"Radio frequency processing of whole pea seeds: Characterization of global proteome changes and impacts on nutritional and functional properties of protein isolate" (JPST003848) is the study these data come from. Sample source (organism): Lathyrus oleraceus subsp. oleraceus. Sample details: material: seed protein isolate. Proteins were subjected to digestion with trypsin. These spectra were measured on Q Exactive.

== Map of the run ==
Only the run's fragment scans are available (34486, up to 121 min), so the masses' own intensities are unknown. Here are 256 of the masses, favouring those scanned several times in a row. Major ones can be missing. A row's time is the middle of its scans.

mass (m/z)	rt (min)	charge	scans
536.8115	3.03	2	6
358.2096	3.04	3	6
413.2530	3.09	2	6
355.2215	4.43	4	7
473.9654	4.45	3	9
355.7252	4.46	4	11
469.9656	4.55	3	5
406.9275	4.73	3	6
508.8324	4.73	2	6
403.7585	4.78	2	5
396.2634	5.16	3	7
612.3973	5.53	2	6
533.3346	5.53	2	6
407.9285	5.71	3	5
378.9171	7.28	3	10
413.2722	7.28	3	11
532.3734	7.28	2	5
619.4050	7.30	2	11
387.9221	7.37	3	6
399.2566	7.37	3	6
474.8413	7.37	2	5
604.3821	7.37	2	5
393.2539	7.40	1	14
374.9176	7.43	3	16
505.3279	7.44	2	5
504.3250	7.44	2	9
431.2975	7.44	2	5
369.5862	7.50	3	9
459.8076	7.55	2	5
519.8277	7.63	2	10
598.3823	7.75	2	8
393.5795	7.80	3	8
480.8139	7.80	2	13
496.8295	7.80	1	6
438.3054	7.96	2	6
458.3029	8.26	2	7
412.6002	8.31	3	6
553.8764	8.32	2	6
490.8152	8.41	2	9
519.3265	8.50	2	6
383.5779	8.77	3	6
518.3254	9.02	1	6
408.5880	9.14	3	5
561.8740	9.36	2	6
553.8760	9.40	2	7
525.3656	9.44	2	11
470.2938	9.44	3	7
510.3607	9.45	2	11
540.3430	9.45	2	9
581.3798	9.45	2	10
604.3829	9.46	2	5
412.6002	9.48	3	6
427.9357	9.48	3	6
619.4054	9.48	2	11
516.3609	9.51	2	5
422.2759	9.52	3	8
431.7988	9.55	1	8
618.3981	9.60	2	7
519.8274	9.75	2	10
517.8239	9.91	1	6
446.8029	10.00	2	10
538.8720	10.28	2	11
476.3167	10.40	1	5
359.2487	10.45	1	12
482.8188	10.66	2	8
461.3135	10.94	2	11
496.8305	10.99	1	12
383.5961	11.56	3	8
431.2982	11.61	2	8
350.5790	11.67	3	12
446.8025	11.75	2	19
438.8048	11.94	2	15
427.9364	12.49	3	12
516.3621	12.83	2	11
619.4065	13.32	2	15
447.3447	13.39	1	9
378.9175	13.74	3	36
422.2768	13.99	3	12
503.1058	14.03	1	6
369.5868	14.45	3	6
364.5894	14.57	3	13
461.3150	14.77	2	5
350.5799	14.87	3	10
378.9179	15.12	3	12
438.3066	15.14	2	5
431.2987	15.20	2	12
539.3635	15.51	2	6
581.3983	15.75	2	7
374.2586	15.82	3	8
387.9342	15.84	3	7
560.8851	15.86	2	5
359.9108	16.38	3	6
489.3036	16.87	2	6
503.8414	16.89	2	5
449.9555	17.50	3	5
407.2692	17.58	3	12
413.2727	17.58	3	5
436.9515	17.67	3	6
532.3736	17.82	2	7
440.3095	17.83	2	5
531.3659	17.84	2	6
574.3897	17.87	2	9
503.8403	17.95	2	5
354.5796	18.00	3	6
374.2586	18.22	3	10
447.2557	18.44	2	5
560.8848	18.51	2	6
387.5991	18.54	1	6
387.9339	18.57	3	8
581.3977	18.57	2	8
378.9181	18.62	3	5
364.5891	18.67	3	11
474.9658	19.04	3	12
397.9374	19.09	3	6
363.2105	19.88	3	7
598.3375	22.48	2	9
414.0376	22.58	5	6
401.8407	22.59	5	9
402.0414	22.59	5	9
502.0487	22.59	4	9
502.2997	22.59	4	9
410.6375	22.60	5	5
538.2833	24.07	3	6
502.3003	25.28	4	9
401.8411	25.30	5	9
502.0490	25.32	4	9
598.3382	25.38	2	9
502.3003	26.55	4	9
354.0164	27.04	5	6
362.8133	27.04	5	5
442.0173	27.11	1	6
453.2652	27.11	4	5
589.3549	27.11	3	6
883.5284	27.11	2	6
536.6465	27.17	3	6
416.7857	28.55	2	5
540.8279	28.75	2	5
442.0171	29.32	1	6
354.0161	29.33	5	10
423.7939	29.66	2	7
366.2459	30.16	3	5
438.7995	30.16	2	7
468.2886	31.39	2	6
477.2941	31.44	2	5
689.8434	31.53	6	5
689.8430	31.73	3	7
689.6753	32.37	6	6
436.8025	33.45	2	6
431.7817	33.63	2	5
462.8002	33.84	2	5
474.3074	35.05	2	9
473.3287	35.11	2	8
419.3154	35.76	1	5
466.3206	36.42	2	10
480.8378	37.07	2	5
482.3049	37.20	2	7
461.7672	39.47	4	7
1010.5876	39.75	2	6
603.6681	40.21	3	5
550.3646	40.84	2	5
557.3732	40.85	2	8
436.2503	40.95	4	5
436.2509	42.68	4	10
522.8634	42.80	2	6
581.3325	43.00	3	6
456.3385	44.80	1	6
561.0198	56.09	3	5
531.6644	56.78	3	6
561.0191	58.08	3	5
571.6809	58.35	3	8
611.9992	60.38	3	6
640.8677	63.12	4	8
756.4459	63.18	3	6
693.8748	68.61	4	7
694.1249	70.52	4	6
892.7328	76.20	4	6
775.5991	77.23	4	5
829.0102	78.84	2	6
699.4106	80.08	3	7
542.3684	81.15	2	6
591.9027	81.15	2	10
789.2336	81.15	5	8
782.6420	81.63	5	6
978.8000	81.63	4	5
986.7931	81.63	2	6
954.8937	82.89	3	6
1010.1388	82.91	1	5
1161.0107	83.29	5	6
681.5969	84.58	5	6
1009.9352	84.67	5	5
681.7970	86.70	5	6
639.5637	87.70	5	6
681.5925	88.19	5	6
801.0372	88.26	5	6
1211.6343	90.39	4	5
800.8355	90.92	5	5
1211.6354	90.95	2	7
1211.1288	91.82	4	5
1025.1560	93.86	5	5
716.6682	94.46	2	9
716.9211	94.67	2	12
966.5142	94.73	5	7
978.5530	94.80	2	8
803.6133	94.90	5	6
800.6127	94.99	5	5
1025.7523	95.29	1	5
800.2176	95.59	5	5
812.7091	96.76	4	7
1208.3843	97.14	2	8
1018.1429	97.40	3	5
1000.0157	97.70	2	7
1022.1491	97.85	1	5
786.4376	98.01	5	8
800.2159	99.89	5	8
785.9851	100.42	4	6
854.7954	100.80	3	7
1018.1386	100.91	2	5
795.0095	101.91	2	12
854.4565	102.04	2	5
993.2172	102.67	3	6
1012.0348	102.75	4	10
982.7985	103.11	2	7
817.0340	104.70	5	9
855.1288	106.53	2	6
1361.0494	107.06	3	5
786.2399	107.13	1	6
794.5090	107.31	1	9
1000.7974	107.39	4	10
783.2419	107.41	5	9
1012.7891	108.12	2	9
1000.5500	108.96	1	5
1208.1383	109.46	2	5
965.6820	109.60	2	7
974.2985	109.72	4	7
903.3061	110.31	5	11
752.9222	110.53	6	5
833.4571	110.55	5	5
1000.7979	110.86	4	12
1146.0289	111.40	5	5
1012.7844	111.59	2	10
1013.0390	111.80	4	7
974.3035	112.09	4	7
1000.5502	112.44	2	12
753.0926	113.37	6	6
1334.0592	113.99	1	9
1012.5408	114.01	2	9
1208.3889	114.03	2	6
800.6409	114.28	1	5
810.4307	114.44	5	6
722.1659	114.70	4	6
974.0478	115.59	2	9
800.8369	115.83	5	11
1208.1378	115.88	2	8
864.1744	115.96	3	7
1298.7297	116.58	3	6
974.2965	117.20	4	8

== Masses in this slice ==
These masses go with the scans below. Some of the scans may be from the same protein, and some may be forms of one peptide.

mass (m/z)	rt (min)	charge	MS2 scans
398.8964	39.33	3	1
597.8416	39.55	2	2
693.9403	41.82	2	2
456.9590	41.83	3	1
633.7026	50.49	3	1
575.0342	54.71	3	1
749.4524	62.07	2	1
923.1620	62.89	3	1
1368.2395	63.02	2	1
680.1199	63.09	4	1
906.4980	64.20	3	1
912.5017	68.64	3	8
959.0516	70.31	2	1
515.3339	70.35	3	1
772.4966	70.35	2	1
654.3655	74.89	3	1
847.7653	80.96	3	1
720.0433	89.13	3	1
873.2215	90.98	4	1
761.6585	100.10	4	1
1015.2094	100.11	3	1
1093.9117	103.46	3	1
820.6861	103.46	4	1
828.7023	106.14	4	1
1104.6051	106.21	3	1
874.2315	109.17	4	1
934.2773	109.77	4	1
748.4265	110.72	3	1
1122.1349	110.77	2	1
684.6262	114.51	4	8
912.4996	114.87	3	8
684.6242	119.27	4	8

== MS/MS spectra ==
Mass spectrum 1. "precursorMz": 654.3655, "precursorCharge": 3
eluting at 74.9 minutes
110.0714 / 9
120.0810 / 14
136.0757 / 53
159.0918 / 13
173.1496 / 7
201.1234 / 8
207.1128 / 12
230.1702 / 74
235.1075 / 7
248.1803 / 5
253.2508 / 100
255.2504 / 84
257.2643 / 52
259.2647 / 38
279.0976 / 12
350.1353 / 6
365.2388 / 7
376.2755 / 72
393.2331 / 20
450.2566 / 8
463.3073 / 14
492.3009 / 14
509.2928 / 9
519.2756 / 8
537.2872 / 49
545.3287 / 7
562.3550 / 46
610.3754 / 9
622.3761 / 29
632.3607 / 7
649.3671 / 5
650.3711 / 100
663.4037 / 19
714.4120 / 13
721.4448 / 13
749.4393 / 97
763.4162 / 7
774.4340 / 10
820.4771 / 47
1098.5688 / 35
Peaks accounted for:
376.28,y1
562.36,y2
663.40,y3
393.23,b1
450.26,b2
537.29,b3
650.37,b4
749.44,b5
820.48,b6
1098.57,b8
545.33,y2-NH3
519.28,b3-H2O
632.36,b4-H2O
365.24,a1
509.29,a3
622.38,a4
721.44,a5
201.12,int SL
207.11,int AY-CO
235.11,int AY
279.10,int YD
350.14,int AYD
136.08,immonium Y
159.09,immonium W
230.17,whole tag
Assignment: (+229.16)-YGSLVAYDLSTWK(+229.16)
Probability correct: 99%
Alternatives: nothing close

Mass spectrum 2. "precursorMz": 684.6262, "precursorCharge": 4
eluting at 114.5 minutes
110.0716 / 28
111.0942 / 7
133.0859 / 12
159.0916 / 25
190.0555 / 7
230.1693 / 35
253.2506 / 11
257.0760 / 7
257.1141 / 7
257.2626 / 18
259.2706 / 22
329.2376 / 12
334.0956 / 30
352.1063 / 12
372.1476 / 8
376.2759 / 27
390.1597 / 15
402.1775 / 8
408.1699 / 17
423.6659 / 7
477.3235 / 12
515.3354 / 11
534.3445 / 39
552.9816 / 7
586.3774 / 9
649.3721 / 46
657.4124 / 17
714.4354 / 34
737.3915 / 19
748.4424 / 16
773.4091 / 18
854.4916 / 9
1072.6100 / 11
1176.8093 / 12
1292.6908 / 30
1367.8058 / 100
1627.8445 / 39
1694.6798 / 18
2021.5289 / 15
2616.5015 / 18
Peaks accounted for:
376.28,y1
477.32,y2
534.34,y3
649.37,y4
748.44,y5
329.24,b1
515.34,b3
586.38,b4
657.41,b5
714.44,b6
1072.61,b9
737.39,b12++
773.41,y12-NH3++
1292.69,b11-H2O
1627.84,b14-H2O
402.18,int THY
110.07,immonium H
159.09,immonium W
230.17,whole tag
Assignment: (+229.16)-VVSAAGWTATHYATQLTVDGTK(+229.16)
Probability correct: 99%
Alternatives: nothing close

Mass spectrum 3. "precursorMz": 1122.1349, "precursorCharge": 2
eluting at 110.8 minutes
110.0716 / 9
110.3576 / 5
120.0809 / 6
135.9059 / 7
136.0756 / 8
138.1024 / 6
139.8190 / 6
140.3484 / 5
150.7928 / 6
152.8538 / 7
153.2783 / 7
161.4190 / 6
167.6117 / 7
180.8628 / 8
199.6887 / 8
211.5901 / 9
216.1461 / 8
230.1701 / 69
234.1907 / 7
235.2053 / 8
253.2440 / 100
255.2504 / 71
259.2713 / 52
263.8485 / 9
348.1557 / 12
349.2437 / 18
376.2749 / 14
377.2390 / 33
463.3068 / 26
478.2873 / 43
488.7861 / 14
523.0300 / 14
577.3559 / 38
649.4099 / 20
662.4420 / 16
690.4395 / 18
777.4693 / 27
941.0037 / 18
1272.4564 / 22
Peaks accounted for:
376.27,y1
463.31,y2
649.41,y4
377.24,b1
478.29,b2
577.36,b3
690.44,b4
777.47,b5
349.24,a1
662.44,a4
120.08,immonium F
230.17,whole tag
Assignment: (+229.16)-FTVLSFLEALEDSVSK(+229.16)
Probability correct: 99%
Alternatives: nothing close

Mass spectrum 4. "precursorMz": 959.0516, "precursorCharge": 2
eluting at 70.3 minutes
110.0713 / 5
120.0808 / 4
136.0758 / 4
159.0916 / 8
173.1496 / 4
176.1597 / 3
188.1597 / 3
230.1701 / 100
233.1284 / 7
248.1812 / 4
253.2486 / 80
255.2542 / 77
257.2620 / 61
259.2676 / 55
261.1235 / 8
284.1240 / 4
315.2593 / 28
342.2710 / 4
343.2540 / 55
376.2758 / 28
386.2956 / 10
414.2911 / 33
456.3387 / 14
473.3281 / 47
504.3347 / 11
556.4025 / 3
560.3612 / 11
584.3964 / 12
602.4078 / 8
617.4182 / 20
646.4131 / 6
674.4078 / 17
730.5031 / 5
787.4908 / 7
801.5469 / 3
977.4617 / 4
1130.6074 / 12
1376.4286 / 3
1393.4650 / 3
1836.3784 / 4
Peaks accounted for:
376.28,y1
473.33,y2
560.36,y3
1130.61,y8
343.25,b1
414.29,b2
674.41,b4
787.49,b5
315.26,a1
386.30,a2
646.41,a4
284.12,int PEG
136.08,immonium Y
159.09,immonium W
230.17,whole tag
Assignment: (+229.16)-LAPYLPEGTWSPK(+229.16)
Probability correct: 99%
Alternatives: nothing close

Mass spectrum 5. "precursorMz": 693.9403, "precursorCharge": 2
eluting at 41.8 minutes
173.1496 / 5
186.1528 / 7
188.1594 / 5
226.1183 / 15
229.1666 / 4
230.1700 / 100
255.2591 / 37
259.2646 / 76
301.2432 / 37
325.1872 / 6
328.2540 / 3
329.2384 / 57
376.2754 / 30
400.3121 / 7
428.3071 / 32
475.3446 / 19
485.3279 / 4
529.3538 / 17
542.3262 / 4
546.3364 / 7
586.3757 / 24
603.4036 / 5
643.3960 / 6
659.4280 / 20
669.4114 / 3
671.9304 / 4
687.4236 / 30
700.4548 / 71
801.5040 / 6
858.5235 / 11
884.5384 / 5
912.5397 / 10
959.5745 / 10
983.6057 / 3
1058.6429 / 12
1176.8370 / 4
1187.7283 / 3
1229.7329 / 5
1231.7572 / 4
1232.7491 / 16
Peaks accounted for:
376.28,y1
475.34,y2
603.40,y3
700.45,y4
801.50,y5
858.52,y6
959.57,y7
1058.64,y8
329.24,b1
428.31,b2
529.35,b3
586.38,b4
687.42,b5
912.54,b7
669.41,b5-H2O
301.24,a1
400.31,a2
659.43,a5
884.54,a7
226.12,int PQ
325.19,int PQV
230.17,whole tag
Assignment: (+229.16)-VVTGTPQVK(+229.16)
Probability correct: 99%
Alternatives: nothing close

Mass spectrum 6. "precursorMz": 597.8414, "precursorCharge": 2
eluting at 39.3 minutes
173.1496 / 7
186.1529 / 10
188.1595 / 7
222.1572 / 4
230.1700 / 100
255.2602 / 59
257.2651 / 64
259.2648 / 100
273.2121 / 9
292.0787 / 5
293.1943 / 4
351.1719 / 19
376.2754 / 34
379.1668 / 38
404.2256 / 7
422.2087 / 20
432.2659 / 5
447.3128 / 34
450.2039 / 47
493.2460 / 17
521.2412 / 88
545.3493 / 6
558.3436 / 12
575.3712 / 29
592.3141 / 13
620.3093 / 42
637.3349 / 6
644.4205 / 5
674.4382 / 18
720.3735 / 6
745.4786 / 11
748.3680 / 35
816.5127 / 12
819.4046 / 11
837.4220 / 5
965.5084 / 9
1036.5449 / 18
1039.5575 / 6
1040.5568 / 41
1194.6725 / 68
Peaks accounted for:
376.28,y1
447.31,y2
575.37,y3
674.44,y4
745.48,y5
816.51,y6
379.17,b1
450.20,b2
521.24,b3
620.31,b4
748.37,b5
819.40,b6
558.34,y3-NH3
351.17,a1
422.21,a2
493.25,a3
592.31,a4
720.37,a5
1194.67,precursor
230.17,whole tag
Assignment: [+229.1629]-C[+45.9877]AAVQAK[+229.1629]
Probability correct: 90%
Alternatives: nothing close

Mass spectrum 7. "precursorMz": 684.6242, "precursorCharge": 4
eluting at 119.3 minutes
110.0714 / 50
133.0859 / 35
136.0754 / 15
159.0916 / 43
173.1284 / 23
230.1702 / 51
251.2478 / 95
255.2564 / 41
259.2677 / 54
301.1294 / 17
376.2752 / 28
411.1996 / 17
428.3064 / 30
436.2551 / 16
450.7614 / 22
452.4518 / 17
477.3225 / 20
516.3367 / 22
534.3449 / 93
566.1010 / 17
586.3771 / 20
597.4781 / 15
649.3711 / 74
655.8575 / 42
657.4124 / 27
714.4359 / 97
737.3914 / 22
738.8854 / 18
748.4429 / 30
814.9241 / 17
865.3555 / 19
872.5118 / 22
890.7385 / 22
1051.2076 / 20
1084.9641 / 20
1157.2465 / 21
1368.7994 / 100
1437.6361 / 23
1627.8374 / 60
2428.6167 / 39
The same precursor as scan 2, but 5 min later. Shared peaks include that scan's b5, b6, b12++, y1, y2, y3, y4 and y5.
Peaks accounted for:
376.28,y1
477.32,y2
534.34,y3
649.37,y4
748.44,y5
428.31,b2
586.38,b4
657.41,b5
714.44,b6
655.86,b11++
737.39,b12++
516.34,y3-H2O
1627.84,b14-H2O
301.13,int HY
411.20,int TATH
110.07,immonium H
136.08,immonium Y
159.09,immonium W
230.17,whole tag
Assignment: (+229.16)-VVSAAGWTATHYATQLTVDGTK(+229.16)
Probability correct: 99%
Alternatives: nothing close

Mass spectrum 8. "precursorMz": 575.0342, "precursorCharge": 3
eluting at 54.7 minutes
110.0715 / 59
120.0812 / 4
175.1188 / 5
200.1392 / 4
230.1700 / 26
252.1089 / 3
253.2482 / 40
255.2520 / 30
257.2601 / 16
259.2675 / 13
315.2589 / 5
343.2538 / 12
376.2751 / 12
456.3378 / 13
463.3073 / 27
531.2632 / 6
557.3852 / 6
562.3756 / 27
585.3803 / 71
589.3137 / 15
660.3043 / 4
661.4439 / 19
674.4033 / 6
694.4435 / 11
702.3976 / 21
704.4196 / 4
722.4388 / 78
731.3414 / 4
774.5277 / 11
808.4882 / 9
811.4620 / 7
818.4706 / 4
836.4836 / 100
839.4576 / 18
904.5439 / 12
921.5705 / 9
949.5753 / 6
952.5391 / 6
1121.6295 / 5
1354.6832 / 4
Peaks accounted for:
376.28,y1
463.31,y2
562.38,y3
661.44,y4
774.53,y5
343.25,b1
456.34,b2
585.38,b3
722.44,b4
836.48,b5
818.47,b5-H2O
315.26,a1
557.39,a3
694.44,a4
808.49,a5
252.11,int HN
110.07,immonium H
230.17,whole tag
Assignment: (+229.16)-IIEHNILVVSK(+229.16)
Probability correct: 99%
Alternatives: nothing close

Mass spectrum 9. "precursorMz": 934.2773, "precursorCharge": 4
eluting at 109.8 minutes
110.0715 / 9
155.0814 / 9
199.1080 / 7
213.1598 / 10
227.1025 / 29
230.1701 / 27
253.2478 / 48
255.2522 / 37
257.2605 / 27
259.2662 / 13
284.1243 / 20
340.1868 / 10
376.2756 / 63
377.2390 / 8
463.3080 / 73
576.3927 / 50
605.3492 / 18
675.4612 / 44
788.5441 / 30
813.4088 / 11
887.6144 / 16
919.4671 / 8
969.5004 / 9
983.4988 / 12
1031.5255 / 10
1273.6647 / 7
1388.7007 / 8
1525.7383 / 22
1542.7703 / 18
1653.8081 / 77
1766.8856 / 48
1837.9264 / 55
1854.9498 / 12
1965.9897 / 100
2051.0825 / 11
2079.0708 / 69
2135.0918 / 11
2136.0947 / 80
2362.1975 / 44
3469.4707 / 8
Peaks accounted for:
376.28,y1
463.31,y2
576.39,y3
675.46,y4
788.54,y5
887.61,y6
377.24,b1
605.35,b3
1273.66,b10
1388.70,b11
1525.74,b12
1653.81,b13
1766.89,b14
1837.93,b15
919.47,b15++
1965.99,b16
983.50,b16++
2079.07,b17
2136.09,b18
2362.20,b20
1031.53,b17-NH3++
2051.08,a17
155.08,int GP
199.11,int PE-CO
213.16,int LV
227.10,int PE
284.12,int DPA
340.19,int PEL
110.07,immonium H
230.17,whole tag
Assignment: (+229.16)-FIDNTDPAGIDHQIAQLGPELASTLVIVISK(+229.16)
Probability correct: 99%
Alternatives: nothing close

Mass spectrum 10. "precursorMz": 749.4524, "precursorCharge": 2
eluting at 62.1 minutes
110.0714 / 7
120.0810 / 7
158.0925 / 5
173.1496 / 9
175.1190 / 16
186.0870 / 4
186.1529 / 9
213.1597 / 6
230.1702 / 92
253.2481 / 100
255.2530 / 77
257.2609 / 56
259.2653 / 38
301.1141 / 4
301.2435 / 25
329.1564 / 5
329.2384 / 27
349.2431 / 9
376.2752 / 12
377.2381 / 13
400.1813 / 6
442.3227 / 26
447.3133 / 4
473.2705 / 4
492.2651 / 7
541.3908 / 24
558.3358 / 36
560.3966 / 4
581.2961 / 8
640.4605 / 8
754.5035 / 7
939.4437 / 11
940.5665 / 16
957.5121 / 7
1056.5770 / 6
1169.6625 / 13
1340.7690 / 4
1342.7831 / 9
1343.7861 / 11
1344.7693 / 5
Peaks accounted for:
175.12,y1
558.34,y5
957.51,y9
1056.58,y10
1169.66,y11
329.24,b1
442.32,b2
541.39,b3
640.46,b4
754.50,b5
940.57,b7
158.09,y1-NH3
329.16,y3-NH3
301.24,a1
301.11,int NAD
400.18,int VNAD
230.17,whole tag
Assignment: (+229.16)-VLVVNADVLGNR
Probability correct: 99%
Alternatives: nothing close

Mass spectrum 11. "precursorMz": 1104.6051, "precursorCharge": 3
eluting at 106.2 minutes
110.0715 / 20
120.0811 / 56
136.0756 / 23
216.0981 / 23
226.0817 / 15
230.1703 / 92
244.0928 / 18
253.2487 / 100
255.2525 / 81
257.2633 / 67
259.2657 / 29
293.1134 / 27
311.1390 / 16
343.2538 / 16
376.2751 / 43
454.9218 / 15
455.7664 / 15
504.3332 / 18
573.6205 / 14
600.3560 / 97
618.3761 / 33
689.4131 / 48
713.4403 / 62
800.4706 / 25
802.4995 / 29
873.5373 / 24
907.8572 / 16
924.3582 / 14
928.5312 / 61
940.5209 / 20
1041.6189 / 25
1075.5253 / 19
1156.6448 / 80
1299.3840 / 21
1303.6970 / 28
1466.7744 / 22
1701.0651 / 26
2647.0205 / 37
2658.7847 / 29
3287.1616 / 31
Peaks accounted for:
376.28,y1
504.33,y2
618.38,y3
689.41,y4
802.50,y5
873.54,y6
600.36,b4
713.44,b5
800.47,b6
928.53,b7
1041.62,b8
1156.64,b9
1303.70,b10
1466.77,b11
216.10,int SQ
226.08,int NE-H2O
244.09,int NE
293.11,int YE
311.14,int FY
120.08,immonium F
136.08,immonium Y
230.17,whole tag
Assignment: (+229.16)-AGLEISQIDFYEINEAFAVVALANQK(+229.16)
Probability correct: 99%
Alternatives: nothing close

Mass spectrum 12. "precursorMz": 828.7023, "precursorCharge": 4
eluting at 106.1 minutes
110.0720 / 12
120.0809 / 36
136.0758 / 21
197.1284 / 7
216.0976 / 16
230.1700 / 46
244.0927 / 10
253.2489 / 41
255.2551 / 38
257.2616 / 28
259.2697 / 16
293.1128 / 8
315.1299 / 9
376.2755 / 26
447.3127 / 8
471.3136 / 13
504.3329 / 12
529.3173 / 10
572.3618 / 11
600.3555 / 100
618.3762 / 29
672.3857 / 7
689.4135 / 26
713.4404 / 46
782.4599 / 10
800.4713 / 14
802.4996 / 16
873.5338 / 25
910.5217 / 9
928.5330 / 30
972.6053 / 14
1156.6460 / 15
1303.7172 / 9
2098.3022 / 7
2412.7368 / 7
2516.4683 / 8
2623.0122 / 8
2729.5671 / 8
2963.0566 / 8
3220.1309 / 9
The same neutral mass as scan 11, at another charge and at about the same time. Shared peaks include scan 11's b9, b10, y1, y2, y3, y4, y5 and y6.
Peaks accounted for:
376.28,y1
504.33,y2
618.38,y3
689.41,y4
802.50,y5
873.53,y6
972.61,y7
471.31,b3
600.36,b4
713.44,b5
800.47,b6
928.53,b7
1156.65,b9
1303.72,b10
672.39,y4-NH3
782.46,b6-H2O
910.52,b7-H2O
572.36,a4
216.10,int SQ
244.09,int NE
293.11,int YE
315.13,int NEA
120.08,immonium F
136.08,immonium Y
230.17,whole tag
Assignment: (+229.16)-AGLEISQIDFYEINEAFAVVALANQK(+229.16)
Probability correct: 99%
Alternatives: nothing close

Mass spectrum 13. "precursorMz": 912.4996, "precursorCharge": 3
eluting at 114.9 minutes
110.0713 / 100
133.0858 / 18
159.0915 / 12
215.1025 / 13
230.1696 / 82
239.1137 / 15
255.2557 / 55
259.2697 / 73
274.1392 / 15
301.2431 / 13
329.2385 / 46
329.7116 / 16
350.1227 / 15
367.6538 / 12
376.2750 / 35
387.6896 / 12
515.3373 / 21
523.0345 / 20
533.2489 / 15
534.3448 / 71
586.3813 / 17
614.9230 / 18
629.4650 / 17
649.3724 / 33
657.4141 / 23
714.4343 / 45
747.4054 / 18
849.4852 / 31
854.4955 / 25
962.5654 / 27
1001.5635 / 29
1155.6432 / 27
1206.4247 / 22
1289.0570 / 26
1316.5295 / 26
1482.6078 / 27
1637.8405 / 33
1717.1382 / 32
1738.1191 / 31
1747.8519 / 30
The same neutral mass as scan 2, in a different charge state and at about the same time. Shared peaks include that scan's b1, b3, b4, b5, b6, y1, y3 and y4.
Peaks accounted for:
376.28,y1
534.34,y3
649.37,y4
849.49,y6
962.57,y7
329.24,b1
515.34,b3
586.38,b4
657.41,b5
714.43,b6
1001.56,b8
1155.64,b10-H2O
301.24,a1
215.10,int VD
239.11,int TH
274.14,int TAT
110.07,immonium H
159.09,immonium W
230.17,whole tag
Assignment: (+229.16)-VVSAAGWTATHYATQLTVDGTK(+229.16)
Probability correct: 99%
Alternatives: nothing close

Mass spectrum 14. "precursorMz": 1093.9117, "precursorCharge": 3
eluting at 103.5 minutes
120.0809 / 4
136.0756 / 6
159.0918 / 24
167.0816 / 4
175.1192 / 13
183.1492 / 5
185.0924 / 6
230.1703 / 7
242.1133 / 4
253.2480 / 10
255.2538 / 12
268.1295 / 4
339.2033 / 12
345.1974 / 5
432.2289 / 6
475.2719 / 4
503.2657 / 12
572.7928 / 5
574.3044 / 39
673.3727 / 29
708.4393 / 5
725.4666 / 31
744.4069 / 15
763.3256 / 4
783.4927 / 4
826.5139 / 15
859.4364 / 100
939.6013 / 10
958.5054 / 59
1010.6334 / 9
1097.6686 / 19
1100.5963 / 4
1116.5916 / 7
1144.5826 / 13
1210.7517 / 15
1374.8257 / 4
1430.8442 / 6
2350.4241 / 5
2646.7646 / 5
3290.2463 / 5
Peaks accounted for:
175.12,y1
725.47,y6
826.51,y7
939.60,y8
1010.63,y9
1097.67,y10
1210.75,y11
1430.84,y13
345.20,b1
432.23,b2
503.27,b3
574.30,b4
673.37,b5
744.41,b6
859.44,b7
958.51,b8
1144.58,b9
708.44,y6-NH3
475.27,a3
1116.59,a9
167.08,int PS-H2O
185.09,int PS
339.20,int PLQ
120.08,immonium F
136.08,immonium Y
159.09,immonium W
230.17,whole tag
Assignment: (+229.16)-DSAAVADVWPSTSAFDGYLSALTPLQLVR
Probability correct: 99%
Alternatives: nothing close

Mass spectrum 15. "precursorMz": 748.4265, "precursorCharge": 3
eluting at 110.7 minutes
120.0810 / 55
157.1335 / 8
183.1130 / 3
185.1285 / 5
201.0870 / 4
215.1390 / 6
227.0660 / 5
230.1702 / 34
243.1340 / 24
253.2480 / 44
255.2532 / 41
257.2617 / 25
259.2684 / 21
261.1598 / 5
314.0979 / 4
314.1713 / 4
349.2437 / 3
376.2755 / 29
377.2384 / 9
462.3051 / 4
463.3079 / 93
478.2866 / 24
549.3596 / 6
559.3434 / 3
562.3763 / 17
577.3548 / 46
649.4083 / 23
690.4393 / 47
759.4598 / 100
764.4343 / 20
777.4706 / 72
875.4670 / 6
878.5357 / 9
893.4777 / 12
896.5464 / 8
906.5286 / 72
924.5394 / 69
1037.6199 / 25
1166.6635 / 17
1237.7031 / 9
The same neutral mass as scan 3, at another charge and at about the same time. Shared peaks include that scan's b1, b2, b3, b4, b5, y1, y2 and y4.
Peaks accounted for:
376.28,y1
463.31,y2
562.38,y3
649.41,y4
764.43,y5
893.48,y6
377.24,b1
478.29,b2
577.35,b3
690.44,b4
777.47,b5
924.54,b6
1037.62,b7
1166.66,b8
1237.70,b9
875.47,y6-H2O
559.34,b3-H2O
759.46,b5-H2O
906.53,b6-H2O
349.24,a1
549.36,a3
896.55,a6
157.13,int AL-CO
185.13,int AL
201.09,int EA
215.14,int LE-CO
243.13,int LE
261.16,int FL
314.17,int LEA
120.08,immonium F
230.17,whole tag
Assignment: (+229.16)-FTVLSFLEALEDSVSK(+229.16)
Probability correct: 99%
Alternatives: nothing close

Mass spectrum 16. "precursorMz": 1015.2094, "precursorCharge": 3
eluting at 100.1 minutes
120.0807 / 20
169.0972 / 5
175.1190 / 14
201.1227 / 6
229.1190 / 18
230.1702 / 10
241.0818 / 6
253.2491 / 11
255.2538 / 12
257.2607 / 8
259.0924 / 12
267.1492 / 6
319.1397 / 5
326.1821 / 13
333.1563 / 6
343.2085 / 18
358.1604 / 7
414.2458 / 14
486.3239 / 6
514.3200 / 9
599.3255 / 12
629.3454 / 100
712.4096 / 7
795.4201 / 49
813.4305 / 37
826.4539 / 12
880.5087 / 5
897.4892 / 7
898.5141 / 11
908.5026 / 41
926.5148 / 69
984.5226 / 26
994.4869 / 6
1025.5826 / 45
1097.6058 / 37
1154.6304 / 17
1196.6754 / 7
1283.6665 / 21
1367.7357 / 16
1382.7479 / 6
Peaks accounted for:
175.12,y1
343.21,y3
414.25,y4
599.33,y6
712.41,y7
826.45,y8
897.49,y9
984.52,y10
1097.61,y11
1196.68,y12
1367.74,y14
514.32,b3
629.35,b4
813.43,b6
926.51,b7
1025.58,b8
1154.63,b9
1283.67,b10
1382.75,b11
326.18,y3-NH3
795.42,b6-H2O
908.50,b7-H2O
486.32,a3
898.51,a7
169.10,int AP
201.12,int SL
229.12,int VE
241.08,int EE-H2O
259.09,int EE
319.14,int FGN
358.16,int VEE
120.08,immonium F
230.17,whole tag
Assignment: (+229.16)-ANVDPSLVEEVFFGNVLSANLGQAPAR
Probability correct: 99%
Alternatives: nothing close

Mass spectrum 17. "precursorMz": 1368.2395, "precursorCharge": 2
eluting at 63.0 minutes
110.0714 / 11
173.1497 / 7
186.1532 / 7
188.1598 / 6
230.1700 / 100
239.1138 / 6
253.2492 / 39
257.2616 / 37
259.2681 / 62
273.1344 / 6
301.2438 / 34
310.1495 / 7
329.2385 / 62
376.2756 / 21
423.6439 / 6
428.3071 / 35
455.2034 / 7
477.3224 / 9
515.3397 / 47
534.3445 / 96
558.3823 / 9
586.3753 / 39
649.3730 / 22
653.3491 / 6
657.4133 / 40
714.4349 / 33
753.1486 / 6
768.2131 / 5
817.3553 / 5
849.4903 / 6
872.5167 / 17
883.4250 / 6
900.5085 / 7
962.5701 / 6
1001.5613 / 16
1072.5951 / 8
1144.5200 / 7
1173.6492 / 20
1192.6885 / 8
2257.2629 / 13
Same neutral mass as scan 7, in a different charge state, but 56 min earlier. Shared peaks include scan 7's b2, b4, b5, b6, y1, y2, y3 and y4.
Peaks accounted for:
376.28,y1
477.32,y2
534.34,y3
649.37,y4
849.49,y6
962.57,y7
329.24,b1
428.31,b2
515.34,b3
586.38,b4
657.41,b5
714.43,b6
900.51,b7
1001.56,b8
1072.60,b9
1173.65,b10
301.24,a1
558.38,a4
872.52,a7
239.11,int TH
310.15,int ATH
110.07,immonium H
230.17,whole tag
Assignment: (+229.16)-VVSAAGWTATHYATQLTVDGTK(+229.16)
Probability correct: 99%
Alternatives: nothing close

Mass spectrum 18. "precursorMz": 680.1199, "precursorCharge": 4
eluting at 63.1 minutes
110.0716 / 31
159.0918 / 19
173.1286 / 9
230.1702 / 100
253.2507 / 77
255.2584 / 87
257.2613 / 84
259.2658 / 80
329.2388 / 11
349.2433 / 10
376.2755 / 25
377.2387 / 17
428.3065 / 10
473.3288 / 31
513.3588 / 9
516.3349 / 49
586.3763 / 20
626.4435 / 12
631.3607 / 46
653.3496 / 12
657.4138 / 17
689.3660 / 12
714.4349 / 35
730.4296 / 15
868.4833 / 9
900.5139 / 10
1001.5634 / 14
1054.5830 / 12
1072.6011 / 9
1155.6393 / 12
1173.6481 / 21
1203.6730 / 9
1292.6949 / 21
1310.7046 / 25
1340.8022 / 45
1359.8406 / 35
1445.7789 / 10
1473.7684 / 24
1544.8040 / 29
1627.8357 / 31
Relative to scan 17, the neutral mass is about 18.01 Da lighter. Shared peaks include scan 17's b4, b5, b6, b7, b8, b9, b10 and y1. Shifted by that mass: scan 17's y3 to 516.33, y4 to 631.36.
Peaks accounted for:
376.28,y1
516.33,y3
631.36,y4
730.43,y5
329.24,b1
428.31,b2
586.38,b4
657.41,b5
714.43,b6
900.51,b7
1001.56,b8
1072.60,b9
1173.65,b10
1310.70,b11
1473.77,b12
1544.80,b13
1054.58,b9-H2O
1155.64,b10-H2O
1292.69,b11-H2O
1627.84,b14-H2O
1445.78,a12
110.07,immonium H
159.09,immonium W
230.17,whole tag
Assignment: (+229.16)-VVSAAGWTATHYATQLTVDGT(-18.01)K(+229.16)
Probability correct: 85%
Alternatives: something else, 15%

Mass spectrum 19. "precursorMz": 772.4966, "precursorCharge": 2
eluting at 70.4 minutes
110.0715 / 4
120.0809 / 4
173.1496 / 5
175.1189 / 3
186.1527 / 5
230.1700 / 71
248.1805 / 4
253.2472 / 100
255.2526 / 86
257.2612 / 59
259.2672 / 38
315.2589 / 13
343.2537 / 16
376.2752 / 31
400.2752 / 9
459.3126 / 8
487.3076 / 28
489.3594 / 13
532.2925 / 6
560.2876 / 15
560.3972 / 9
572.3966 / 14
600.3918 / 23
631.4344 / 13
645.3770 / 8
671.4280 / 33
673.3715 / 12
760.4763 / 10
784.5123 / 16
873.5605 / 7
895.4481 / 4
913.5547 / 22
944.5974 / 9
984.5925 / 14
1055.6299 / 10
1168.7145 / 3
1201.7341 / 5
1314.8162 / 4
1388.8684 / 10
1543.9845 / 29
Peaks accounted for:
376.28,y1
489.36,y2
560.40,y3
631.43,y4
760.48,y5
873.56,y6
944.60,y7
1201.73,y10
343.25,b1
400.28,b2
487.31,b3
600.39,b4
671.43,b5
784.51,b6
913.55,b7
984.59,b8
1055.63,b9
1168.71,b10
315.26,a1
459.31,a3
572.40,a4
1543.98,precursor
230.17,whole tag
Assignment: (+229.16)-LGSIAIEAALK(+229.16)
Probability correct: 99%
Alternatives: nothing close

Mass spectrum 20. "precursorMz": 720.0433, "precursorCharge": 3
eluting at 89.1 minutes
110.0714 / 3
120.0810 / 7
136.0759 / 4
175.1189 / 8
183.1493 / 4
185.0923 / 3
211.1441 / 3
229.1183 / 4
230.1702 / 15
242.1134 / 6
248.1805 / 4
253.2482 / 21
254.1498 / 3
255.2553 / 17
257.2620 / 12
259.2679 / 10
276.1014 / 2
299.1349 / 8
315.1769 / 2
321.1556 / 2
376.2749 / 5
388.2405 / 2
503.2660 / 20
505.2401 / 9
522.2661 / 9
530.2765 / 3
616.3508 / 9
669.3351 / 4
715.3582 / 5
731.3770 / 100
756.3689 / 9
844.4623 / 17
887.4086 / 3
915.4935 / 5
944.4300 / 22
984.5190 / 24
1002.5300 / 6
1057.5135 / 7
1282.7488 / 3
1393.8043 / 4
Peaks accounted for:
175.12,y1
522.27,y4
669.34,y5
756.37,y6
887.41,y7
944.43,y8
1057.51,y9
388.24,b2
503.27,b3
616.35,b4
731.38,b5
844.46,b6
915.49,b7
1002.53,b8
321.16,y2-NH3
505.24,y4-NH3
984.52,b8-H2O
185.09,int PS
229.12,int DL
276.10,int GMS
120.08,immonium F
136.08,immonium Y
230.17,whole tag
Assignment: (+229.16)-ASDLDIASVLGMSFPSYR
Probability correct: 99%
Alternatives: nothing close

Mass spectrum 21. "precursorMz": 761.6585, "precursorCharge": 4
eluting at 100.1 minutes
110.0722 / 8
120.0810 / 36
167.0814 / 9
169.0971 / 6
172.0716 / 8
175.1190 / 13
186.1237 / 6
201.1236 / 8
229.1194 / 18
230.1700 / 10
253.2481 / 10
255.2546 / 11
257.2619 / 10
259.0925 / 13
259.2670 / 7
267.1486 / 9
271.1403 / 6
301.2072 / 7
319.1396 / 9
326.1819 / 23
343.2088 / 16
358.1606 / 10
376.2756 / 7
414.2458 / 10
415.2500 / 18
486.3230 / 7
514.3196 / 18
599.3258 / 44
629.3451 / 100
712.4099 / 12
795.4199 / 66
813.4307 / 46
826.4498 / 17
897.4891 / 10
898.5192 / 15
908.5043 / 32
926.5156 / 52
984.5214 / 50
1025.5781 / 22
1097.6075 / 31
The same neutral mass as scan 16, in a different charge state and at about the same time. The peaks in common include that scan's y3, y4, y6, y7, y8, y9, y10 and y11.
Peaks accounted for:
175.12,y1
343.21,y3
414.25,y4
599.33,y6
712.41,y7
826.45,y8
897.49,y9
984.52,y10
1097.61,y11
301.21,b1
415.25,b2
514.32,b3
629.35,b4
813.43,b6
926.52,b7
1025.58,b8
326.18,y3-NH3
795.42,b6-H2O
908.50,b7-H2O
486.32,a3
898.52,a7
169.10,int AP
172.07,int GN
201.12,int SL
229.12,int VE
259.09,int EE
271.14,int GNV
319.14,int FGN
358.16,int VEE
120.08,immonium F
230.17,whole tag
Assignment: (+229.16)-ANVDPSLVEEVFFGNVLSANLGQAPAR
Probability correct: 99%
Alternatives: nothing close

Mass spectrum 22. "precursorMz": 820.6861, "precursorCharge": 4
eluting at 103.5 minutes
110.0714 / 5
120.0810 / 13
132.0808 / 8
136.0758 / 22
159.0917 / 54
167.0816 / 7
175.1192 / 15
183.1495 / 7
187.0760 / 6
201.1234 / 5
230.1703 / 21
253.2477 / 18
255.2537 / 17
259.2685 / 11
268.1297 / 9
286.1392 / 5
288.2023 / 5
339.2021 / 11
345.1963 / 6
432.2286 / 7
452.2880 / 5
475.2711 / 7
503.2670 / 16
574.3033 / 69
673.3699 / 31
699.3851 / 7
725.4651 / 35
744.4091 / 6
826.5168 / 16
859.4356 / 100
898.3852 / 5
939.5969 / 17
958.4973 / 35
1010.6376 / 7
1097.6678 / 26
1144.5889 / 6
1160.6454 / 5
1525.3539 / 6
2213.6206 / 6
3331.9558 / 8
Same neutral mass as scan 14, at another charge and at about the same time. Shared peaks include scan 14's b8, b9, y1, y6, y7, y8, y9 and y10.
Peaks accounted for:
175.12,y1
725.47,y6
826.52,y7
939.60,y8
1010.64,y9
1097.67,y10
345.20,b1
432.23,b2
503.27,b3
574.30,b4
673.37,b5
744.41,b6
859.44,b7
958.50,b8
1144.59,b9
475.27,a3
201.12,int LS
286.14,int VAD
339.20,int PLQ
452.29,int PLQL
120.08,immonium F
136.08,immonium Y
159.09,immonium W
230.17,whole tag
Assignment: (+229.16)-DSAAVADVWPSTSAFDGYLSALTPLQLVR
Probability correct: 98%
Alternatives: nothing close

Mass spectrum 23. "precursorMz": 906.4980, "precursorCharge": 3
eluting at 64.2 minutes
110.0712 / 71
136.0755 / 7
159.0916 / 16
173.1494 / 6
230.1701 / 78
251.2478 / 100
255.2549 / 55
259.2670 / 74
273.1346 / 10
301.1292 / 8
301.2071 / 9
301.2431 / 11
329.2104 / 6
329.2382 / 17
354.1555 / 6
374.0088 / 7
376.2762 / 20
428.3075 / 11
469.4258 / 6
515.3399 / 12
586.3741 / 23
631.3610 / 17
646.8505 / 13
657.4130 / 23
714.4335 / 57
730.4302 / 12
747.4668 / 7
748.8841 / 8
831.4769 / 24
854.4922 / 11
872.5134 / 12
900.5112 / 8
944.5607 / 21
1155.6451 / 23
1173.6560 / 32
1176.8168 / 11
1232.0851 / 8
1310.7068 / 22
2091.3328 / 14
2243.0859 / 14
Peaks accounted for:
376.28,y1
631.36,y4
730.43,y5
831.48,y6
944.56,y7
329.24,b1
428.31,b2
515.34,b3
586.37,b4
657.41,b5
714.43,b6
900.51,b7
1173.66,b10
1310.71,b11
1155.65,b10-H2O
646.85,b11-H2O++
301.24,a1
872.51,a7
273.13,int HY-CO
301.13,int HY
110.07,immonium H
136.08,immonium Y
159.09,immonium W
230.17,whole tag
Assignment: (+229.16)-VVSAAGWTATHYATQLTVD(-18.01)GTK(+229.16)
Probability correct: 45%
Alternatives: (+229.16)-VVSAAGWTATHYATQLTVDGT(-18.01)K(+229.16), 40%

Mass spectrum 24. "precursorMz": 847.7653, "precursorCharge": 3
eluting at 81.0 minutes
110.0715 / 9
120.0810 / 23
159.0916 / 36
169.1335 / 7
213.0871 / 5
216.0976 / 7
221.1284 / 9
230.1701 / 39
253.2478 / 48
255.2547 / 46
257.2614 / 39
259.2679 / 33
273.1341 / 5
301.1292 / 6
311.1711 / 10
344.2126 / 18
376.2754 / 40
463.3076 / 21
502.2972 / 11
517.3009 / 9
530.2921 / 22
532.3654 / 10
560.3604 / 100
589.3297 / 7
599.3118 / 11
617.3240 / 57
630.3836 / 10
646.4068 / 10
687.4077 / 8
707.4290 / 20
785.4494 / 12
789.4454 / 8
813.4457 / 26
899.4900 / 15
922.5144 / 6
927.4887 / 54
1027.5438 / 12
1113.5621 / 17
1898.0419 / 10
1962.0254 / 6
Peaks accounted for:
376.28,y1
463.31,y2
560.36,y3
707.43,y4
922.51,y6
344.21,b1
530.29,b2
617.32,b3
813.45,b5
927.49,b6
1113.56,b7
599.31,b3-H2O
502.30,a2
589.33,a3
785.45,a5
216.10,int NT
273.13,int NW-CO
301.13,int NW
311.17,int PVN
120.08,immonium F
159.09,immonium W
230.17,whole tag
Assignment: (+229.16)-NWSPVNWEETFNTFPSK(+229.16)
Probability correct: 99%
Alternatives: nothing close
Further peaks fit a co-eluting peptide: (+229.16)-GVMLGPDQPVILHM(+15.99)LDIPPAAESLNGVK(+229.16), charge 4, m/z 847.22; its peaks: b3 517.30, y3 532.37, b4 630.38, y4 646.41, b5 687.41, b7 899.49, b8 1027.54, b16 1962.03

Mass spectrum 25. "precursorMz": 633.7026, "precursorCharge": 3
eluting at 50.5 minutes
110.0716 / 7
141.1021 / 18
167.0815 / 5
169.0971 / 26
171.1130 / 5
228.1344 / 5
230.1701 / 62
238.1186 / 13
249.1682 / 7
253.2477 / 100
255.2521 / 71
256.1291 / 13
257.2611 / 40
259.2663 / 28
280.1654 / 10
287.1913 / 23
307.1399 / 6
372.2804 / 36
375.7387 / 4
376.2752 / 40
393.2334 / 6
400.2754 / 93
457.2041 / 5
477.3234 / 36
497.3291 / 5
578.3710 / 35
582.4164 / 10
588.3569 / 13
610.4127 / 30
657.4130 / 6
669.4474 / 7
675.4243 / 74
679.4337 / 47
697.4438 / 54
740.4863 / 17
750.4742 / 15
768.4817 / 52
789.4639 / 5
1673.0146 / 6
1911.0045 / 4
Peaks accounted for:
376.28,y1
477.32,y2
578.37,y3
675.42,y4
789.46,y5
287.19,b1
400.28,b2
497.33,b3
610.41,b4
697.44,b5
768.48,b6
657.41,y4-H2O
679.43,b5-H2O
750.47,b6-H2O
372.28,a2
582.42,a4
669.45,a5
740.49,a6
141.10,int AP-CO
169.10,int AP
238.12,int SAP-H2O
256.13,int SAP
457.20,int PASSN
230.17,whole tag
Assignment: (+229.16)-GIPLSAPASSNPTTK(+229.16)
Probability correct: 99%
Alternatives: nothing close

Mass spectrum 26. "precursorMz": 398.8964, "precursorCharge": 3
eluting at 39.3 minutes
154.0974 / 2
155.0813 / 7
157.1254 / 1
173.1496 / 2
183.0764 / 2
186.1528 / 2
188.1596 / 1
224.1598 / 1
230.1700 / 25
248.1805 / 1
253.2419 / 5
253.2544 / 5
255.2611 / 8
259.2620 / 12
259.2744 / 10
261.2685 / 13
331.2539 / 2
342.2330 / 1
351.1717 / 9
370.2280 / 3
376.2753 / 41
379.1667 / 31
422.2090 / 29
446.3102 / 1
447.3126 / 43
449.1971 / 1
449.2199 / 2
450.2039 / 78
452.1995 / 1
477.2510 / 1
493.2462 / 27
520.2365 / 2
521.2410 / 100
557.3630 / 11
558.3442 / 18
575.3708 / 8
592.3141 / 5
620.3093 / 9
Same neutral mass as scan 6, in a different charge state and at about the same time. The peaks in common include scan 6's b1, b2, b3, b4, y1, y2 and y3.
Peaks accounted for:
376.28,y1
447.31,y2
224.16,y2++
575.37,y3
379.17,b1
450.20,b2
521.24,b3
620.31,b4
557.36,y3-H2O
558.34,y3-NH3
351.17,a1
422.21,a2
493.25,a3
592.31,a4
230.17,whole tag
Assignment: [+229.1629]-C[+45.9877]AAVQAK[+229.1629]
Probability correct: 90%
Alternatives: nothing close

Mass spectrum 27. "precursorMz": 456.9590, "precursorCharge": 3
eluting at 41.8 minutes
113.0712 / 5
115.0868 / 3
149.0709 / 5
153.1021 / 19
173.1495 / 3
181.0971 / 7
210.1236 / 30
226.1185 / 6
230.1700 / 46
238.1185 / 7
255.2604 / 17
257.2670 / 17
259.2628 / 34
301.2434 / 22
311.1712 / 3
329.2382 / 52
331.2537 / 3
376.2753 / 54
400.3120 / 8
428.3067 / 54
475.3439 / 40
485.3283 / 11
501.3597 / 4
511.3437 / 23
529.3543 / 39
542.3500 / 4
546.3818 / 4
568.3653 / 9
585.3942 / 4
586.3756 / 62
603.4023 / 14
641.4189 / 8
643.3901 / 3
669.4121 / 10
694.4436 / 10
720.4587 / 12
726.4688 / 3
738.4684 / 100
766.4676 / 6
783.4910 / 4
Compared with scan 5, the neutral mass is about 18.01 Da lighter. Shared peaks include scan 5's b1, b2, b3, b4, y1, y2 and y3. Shifted by that mass: that scan's b5 to 669.41, y5 to 783.49.
Peaks accounted for:
376.28,y1
475.34,y2
603.40,y3
783.49,y5
329.24,b1
428.31,b2
529.35,b3
586.38,b4
669.41,b5
766.47,b6
585.39,y3-H2O
511.34,b3-H2O
568.37,b4-H2O
301.24,a1
400.31,a2
501.36,a3
641.42,a5
738.47,a6
153.10,int T(-18.01)P-CO
181.10,int T(-18.01)P
226.12,int PQ
238.12,int GT(-18.01)P
230.17,whole tag
Assignment: (+229.16)-VVTGT(-18.01)PQVK(+229.16)
Probability correct: 85%
Alternatives: something else, 15%

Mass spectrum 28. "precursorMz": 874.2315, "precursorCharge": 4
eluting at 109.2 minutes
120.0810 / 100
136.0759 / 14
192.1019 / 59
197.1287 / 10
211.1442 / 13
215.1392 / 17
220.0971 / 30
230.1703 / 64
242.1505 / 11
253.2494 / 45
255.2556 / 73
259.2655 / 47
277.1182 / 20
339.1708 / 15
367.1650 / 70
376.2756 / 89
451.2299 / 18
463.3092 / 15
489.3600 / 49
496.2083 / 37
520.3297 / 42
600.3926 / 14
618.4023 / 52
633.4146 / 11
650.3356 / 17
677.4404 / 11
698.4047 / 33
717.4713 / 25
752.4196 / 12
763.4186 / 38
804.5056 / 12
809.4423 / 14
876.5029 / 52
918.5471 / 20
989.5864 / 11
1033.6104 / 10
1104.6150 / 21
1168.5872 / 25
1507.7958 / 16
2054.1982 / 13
Peaks accounted for:
376.28,y1
463.31,y2
520.33,y3
633.41,y4
650.34,b4
763.42,b5
876.50,b6
989.59,b7
1104.62,b8
242.15,int AIG
136.08,immonium Y
230.17,whole tag
Assignment: (+229.16)-AYDALLLDAGGTLLQLTNPVADTYAAIGSK(+229.16)
Probability correct: 90%
Alternatives: nothing close

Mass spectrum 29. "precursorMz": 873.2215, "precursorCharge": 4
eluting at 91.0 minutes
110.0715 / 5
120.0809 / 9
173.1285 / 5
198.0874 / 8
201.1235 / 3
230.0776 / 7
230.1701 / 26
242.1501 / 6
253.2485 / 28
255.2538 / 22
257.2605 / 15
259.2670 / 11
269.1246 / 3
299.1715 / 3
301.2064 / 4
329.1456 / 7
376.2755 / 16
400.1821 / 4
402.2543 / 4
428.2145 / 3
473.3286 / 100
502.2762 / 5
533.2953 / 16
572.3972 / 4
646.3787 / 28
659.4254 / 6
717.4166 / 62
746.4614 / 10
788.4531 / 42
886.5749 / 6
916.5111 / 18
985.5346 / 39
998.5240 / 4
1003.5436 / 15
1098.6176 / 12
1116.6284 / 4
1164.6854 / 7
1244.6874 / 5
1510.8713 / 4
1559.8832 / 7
Peaks accounted for:
376.28,y1
473.33,y2
572.40,y3
659.43,y4
746.46,y5
301.21,b1
402.25,b2
533.30,b3
646.38,b4
717.42,b5
788.45,b6
916.51,b7
1003.54,b8
1116.63,b9
1244.69,b10
985.53,b8-H2O
1098.62,b9-H2O
173.13,int SI-CO
201.12,int SI
230.08,int ND
242.15,int IQ
299.17,int QLG
329.15,int NDV
400.18,int GIND
428.21,int NDVV
230.17,whole tag
Assignment: (+229.16)-ATMLAAQSIQLGINDVVVAGGMENMSSVPK(+229.16)
Probability correct: 99%
Alternatives: nothing close

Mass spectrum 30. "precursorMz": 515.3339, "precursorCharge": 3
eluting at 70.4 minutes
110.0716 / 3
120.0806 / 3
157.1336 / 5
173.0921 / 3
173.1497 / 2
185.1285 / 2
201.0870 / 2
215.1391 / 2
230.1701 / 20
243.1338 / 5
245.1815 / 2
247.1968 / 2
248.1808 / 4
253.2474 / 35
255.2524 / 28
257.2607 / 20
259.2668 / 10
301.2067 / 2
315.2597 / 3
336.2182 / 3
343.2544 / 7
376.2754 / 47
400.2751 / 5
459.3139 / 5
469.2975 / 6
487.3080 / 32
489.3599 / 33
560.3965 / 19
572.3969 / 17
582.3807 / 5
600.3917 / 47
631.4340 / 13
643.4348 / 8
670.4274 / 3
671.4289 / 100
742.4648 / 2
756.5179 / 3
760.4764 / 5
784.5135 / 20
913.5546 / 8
The same neutral mass as scan 19, at another charge and at about the same time. Shared peaks include scan 19's b5, b6, b7, y1, y2, y3, y4 and y5.
Peaks accounted for:
376.28,y1
489.36,y2
245.18,y2++
560.40,y3
631.43,y4
760.48,y5
343.25,b1
400.28,b2
487.31,b3
600.39,b4
671.43,b5
784.51,b6
913.55,b7
742.46,y5-H2O
469.30,b3-H2O
582.38,b4-H2O
315.26,a1
459.31,a3
572.40,a4
643.43,a5
756.52,a6
157.13,int IA-CO
173.09,int EA-CO
185.13,int IA
201.09,int EA
215.14,int IE-CO
243.13,int IE
230.17,whole tag
Assignment: (+229.16)-LGSIAIEAALK(+229.16)
Probability correct: 99%
Alternatives: nothing close

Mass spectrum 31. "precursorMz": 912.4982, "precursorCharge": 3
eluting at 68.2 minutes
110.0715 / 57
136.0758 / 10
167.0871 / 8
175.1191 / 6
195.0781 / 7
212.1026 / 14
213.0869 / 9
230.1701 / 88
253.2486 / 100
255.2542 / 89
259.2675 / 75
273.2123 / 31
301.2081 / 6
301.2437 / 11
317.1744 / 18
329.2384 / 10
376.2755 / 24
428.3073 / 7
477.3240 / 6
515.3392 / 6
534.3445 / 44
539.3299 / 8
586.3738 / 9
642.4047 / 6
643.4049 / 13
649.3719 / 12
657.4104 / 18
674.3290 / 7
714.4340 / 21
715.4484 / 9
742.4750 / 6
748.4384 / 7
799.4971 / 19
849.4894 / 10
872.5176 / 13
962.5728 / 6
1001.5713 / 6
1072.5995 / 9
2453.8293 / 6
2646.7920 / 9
Same neutral mass as scan 2, at another charge, but 46 min earlier. The peaks in common include that scan's b5, b6, b9, y1, y2, y3, y4 and y5.
Peaks accounted for:
376.28,y1
477.32,y2
534.34,y3
649.37,y4
748.44,y5
849.49,y6
962.57,y7
329.24,b1
428.31,b2
515.34,b3
586.37,b4
657.41,b5
714.43,b6
1001.57,b8
1072.60,b9
301.24,a1
110.07,immonium H
136.08,immonium Y
230.17,whole tag
Assignment: (+229.16)-VVSAAGWTATHYATQLTVDGTK(+229.16)
Probability correct: 99%
Alternatives: nothing close

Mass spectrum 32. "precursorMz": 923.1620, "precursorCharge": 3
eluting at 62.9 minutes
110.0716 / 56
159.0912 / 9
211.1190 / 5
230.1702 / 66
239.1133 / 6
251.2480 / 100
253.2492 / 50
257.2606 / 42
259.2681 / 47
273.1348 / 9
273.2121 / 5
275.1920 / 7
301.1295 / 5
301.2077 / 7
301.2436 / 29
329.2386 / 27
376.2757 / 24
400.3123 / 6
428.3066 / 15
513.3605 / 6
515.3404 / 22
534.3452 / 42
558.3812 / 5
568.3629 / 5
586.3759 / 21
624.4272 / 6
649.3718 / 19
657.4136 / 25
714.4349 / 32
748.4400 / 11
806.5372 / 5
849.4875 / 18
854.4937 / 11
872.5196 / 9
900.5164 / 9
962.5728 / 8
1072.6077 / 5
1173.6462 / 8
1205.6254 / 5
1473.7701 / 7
Peaks accounted for: no ion series assigned
Assignment: unknown

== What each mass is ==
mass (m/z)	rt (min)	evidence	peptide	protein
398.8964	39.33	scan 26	[+229.1629]-C[+45.9877]AAVQAK[+229.1629]	Seed biotin-containing protein SBP65 (A0A9D4X1H4)
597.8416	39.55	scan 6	[+229.1629]-C[+45.9877]AAVQAK[+229.1629]	Seed biotin-containing protein SBP65 (A0A9D4X1H4)
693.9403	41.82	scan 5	(+229.16)-VVTGTPQVK(+229.16)	Seed biotin-containing protein SBP65 (A0A9D4X1H4)
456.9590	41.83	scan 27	(+229.16)-VVTGT(-18.01)PQVK(+229.16)	Seed biotin-containing protein SBP65 (A0A9D4X1H4)
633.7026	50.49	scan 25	(+229.16)-GIPLSAPASSNPTTK(+229.16)	Altered inheritance of mitochondria protein 1 (A0A9D5BC66)
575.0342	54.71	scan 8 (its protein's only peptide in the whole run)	(+229.16)-IIEHNILVVSK(+229.16)	26S proteasome non-ATPase regulatory subunit 12 A, variant 2 (A0A9D4ZVW5) (rests on one peptide)
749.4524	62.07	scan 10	(+229.16)-VLVVNADVLGNR	Calcium-dependent phosphotriesterase superfamily protein (A0A9D4WA56)
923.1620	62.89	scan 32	unlabelled	-
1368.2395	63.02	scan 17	(+229.16)-VVSAAGWTATHYATQLTVDGTK(+229.16)	Seed biotin-containing protein SBP65 (A0A9D4X1H4)
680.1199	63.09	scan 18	(+229.16)-VVSAAGWTATHYATQLTVDGT(-18.01)K(+229.16)	Seed biotin-containing protein SBP65 (A0A9D4X1H4)
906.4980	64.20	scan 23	(+229.16)-VVSAAGWTATHYATQLTVD(-18.01)GTK(+229.16) (site uncertain)	Seed biotin-containing protein SBP65 (A0A9D4X1H4)
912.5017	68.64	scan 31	(+229.16)-VVSAAGWTATHYATQLTVDGTK(+229.16)	Seed biotin-containing protein SBP65 (A0A9D4X1H4)
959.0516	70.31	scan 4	(+229.16)-LAPYLPEGTWSPK(+229.16)	Regulatory particle non-ATPase (A0A9D4ZTU3)
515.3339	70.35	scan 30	(+229.16)-LGSIAIEAALK(+229.16)	Aspartate transaminase aat1 (A0A9D4Y404)
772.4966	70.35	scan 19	(+229.16)-LGSIAIEAALK(+229.16)	Aspartate transaminase aat1 (A0A9D4Y404)
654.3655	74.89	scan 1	(+229.16)-YGSLVAYDLSTWK(+229.16)	Calcium-dependent phosphotriesterase superfamily protein (A0A9D4WA56)
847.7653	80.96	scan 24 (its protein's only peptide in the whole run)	(+229.16)-NWSPVNWEETFNTFPSK(+229.16)	Beta-hexosaminidase (A0A9D5B6X5) (rests on one peptide)
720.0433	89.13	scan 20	(+229.16)-ASDLDIASVLGMSFPSYR	Altered inheritance of mitochondria protein 1 (A0A9D5BC66)
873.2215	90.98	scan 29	(+229.16)-ATMLAAQSIQLGINDVVVAGGMENMSSVPK(+229.16)	Aspartate transaminase aat1 (A0A9D4Y404)
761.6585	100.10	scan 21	(+229.16)-ANVDPSLVEEVFFGNVLSANLGQAPAR	Aspartate transaminase aat1 (A0A9D4Y404)
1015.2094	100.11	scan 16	(+229.16)-ANVDPSLVEEVFFGNVLSANLGQAPAR	Aspartate transaminase aat1 (A0A9D4Y404)
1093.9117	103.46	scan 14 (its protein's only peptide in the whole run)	(+229.16)-DSAAVADVWPSTSAFDGYLSALTPLQLVR	TBCC domain-containing protein 1 (A0A9D5B257) (rests on one peptide)
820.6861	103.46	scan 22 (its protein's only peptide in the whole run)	(+229.16)-DSAAVADVWPSTSAFDGYLSALTPLQLVR	TBCC domain-containing protein 1 (A0A9D5B257) (rests on one peptide)
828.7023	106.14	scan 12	(+229.16)-AGLEISQIDFYEINEAFAVVALANQK(+229.16)	Aspartate transaminase aat1 (A0A9D4Y404)
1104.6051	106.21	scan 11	(+229.16)-AGLEISQIDFYEINEAFAVVALANQK(+229.16)	Aspartate transaminase aat1 (A0A9D4Y404)
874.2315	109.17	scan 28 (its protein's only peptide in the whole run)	(+229.16)-AYDALLLDAGGTLLQLTNPVADTYAAIGSK(+229.16)	Haloacid dehalogenase-like hydrolase domain-containing protein 3 (A0A9D5B6L2) (rests on one peptide)
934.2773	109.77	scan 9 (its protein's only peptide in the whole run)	(+229.16)-FIDNTDPAGIDHQIAQLGPELASTLVIVISK(+229.16)	Glucose-6-phosphate isomerase (A0A9D5BAR9) (rests on one peptide)
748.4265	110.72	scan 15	(+229.16)-FTVLSFLEALEDSVSK(+229.16)	Regulatory particle non-ATPase (A0A9D4ZTU3)
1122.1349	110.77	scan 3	(+229.16)-FTVLSFLEALEDSVSK(+229.16)	Regulatory particle non-ATPase (A0A9D4ZTU3)
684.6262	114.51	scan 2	(+229.16)-VVSAAGWTATHYATQLTVDGTK(+229.16)	Seed biotin-containing protein SBP65 (A0A9D4X1H4)
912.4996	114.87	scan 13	(+229.16)-VVSAAGWTATHYATQLTVDGTK(+229.16)	Seed biotin-containing protein SBP65 (A0A9D4X1H4)
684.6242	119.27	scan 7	(+229.16)-VVSAAGWTATHYATQLTVDGTK(+229.16)	Seed biotin-containing protein SBP65 (A0A9D4X1H4)

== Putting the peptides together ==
- Scans 1 and 10: 2 peptides of Calcium-dependent phosphotriesterase superfamily protein (KIW84_064410, A0A9D4WA56). These scans cover residues 113-137 of its 328 residues.
- Scans 2, 5, 6, 7, 13, 17, 18, 23, 26, 27 and 31: 3 peptides of Seed biotin-containing protein SBP65 (KIW84_057599, A0A9D4X1H4). These scans cover residues 124-132, 366-372 and 389-410 of its 584 residues.
- Scans 3, 4 and 15: 2 peptides of Regulatory particle non-ATPase (KIW84_070623, A0A9D4ZTU3). These scans cover residues 225-237 and 278-293 of its 316 residues.
- Scans 11, 12, 16, 19, 21, 29 and 30: 4 peptides of Aspartate transaminase aat1 (KIW84_020062, A0A9D4Y404). These scans cover residues 41-51, 53-79, 106-135 and 317-342 of its 406 residues.
- Scans 20 and 25: 2 peptides of Altered inheritance of mitochondria protein 1 (KIW84_011109, A0A9D5BC66). These scans cover residues 645-662 and 705-719 of its 722 residues.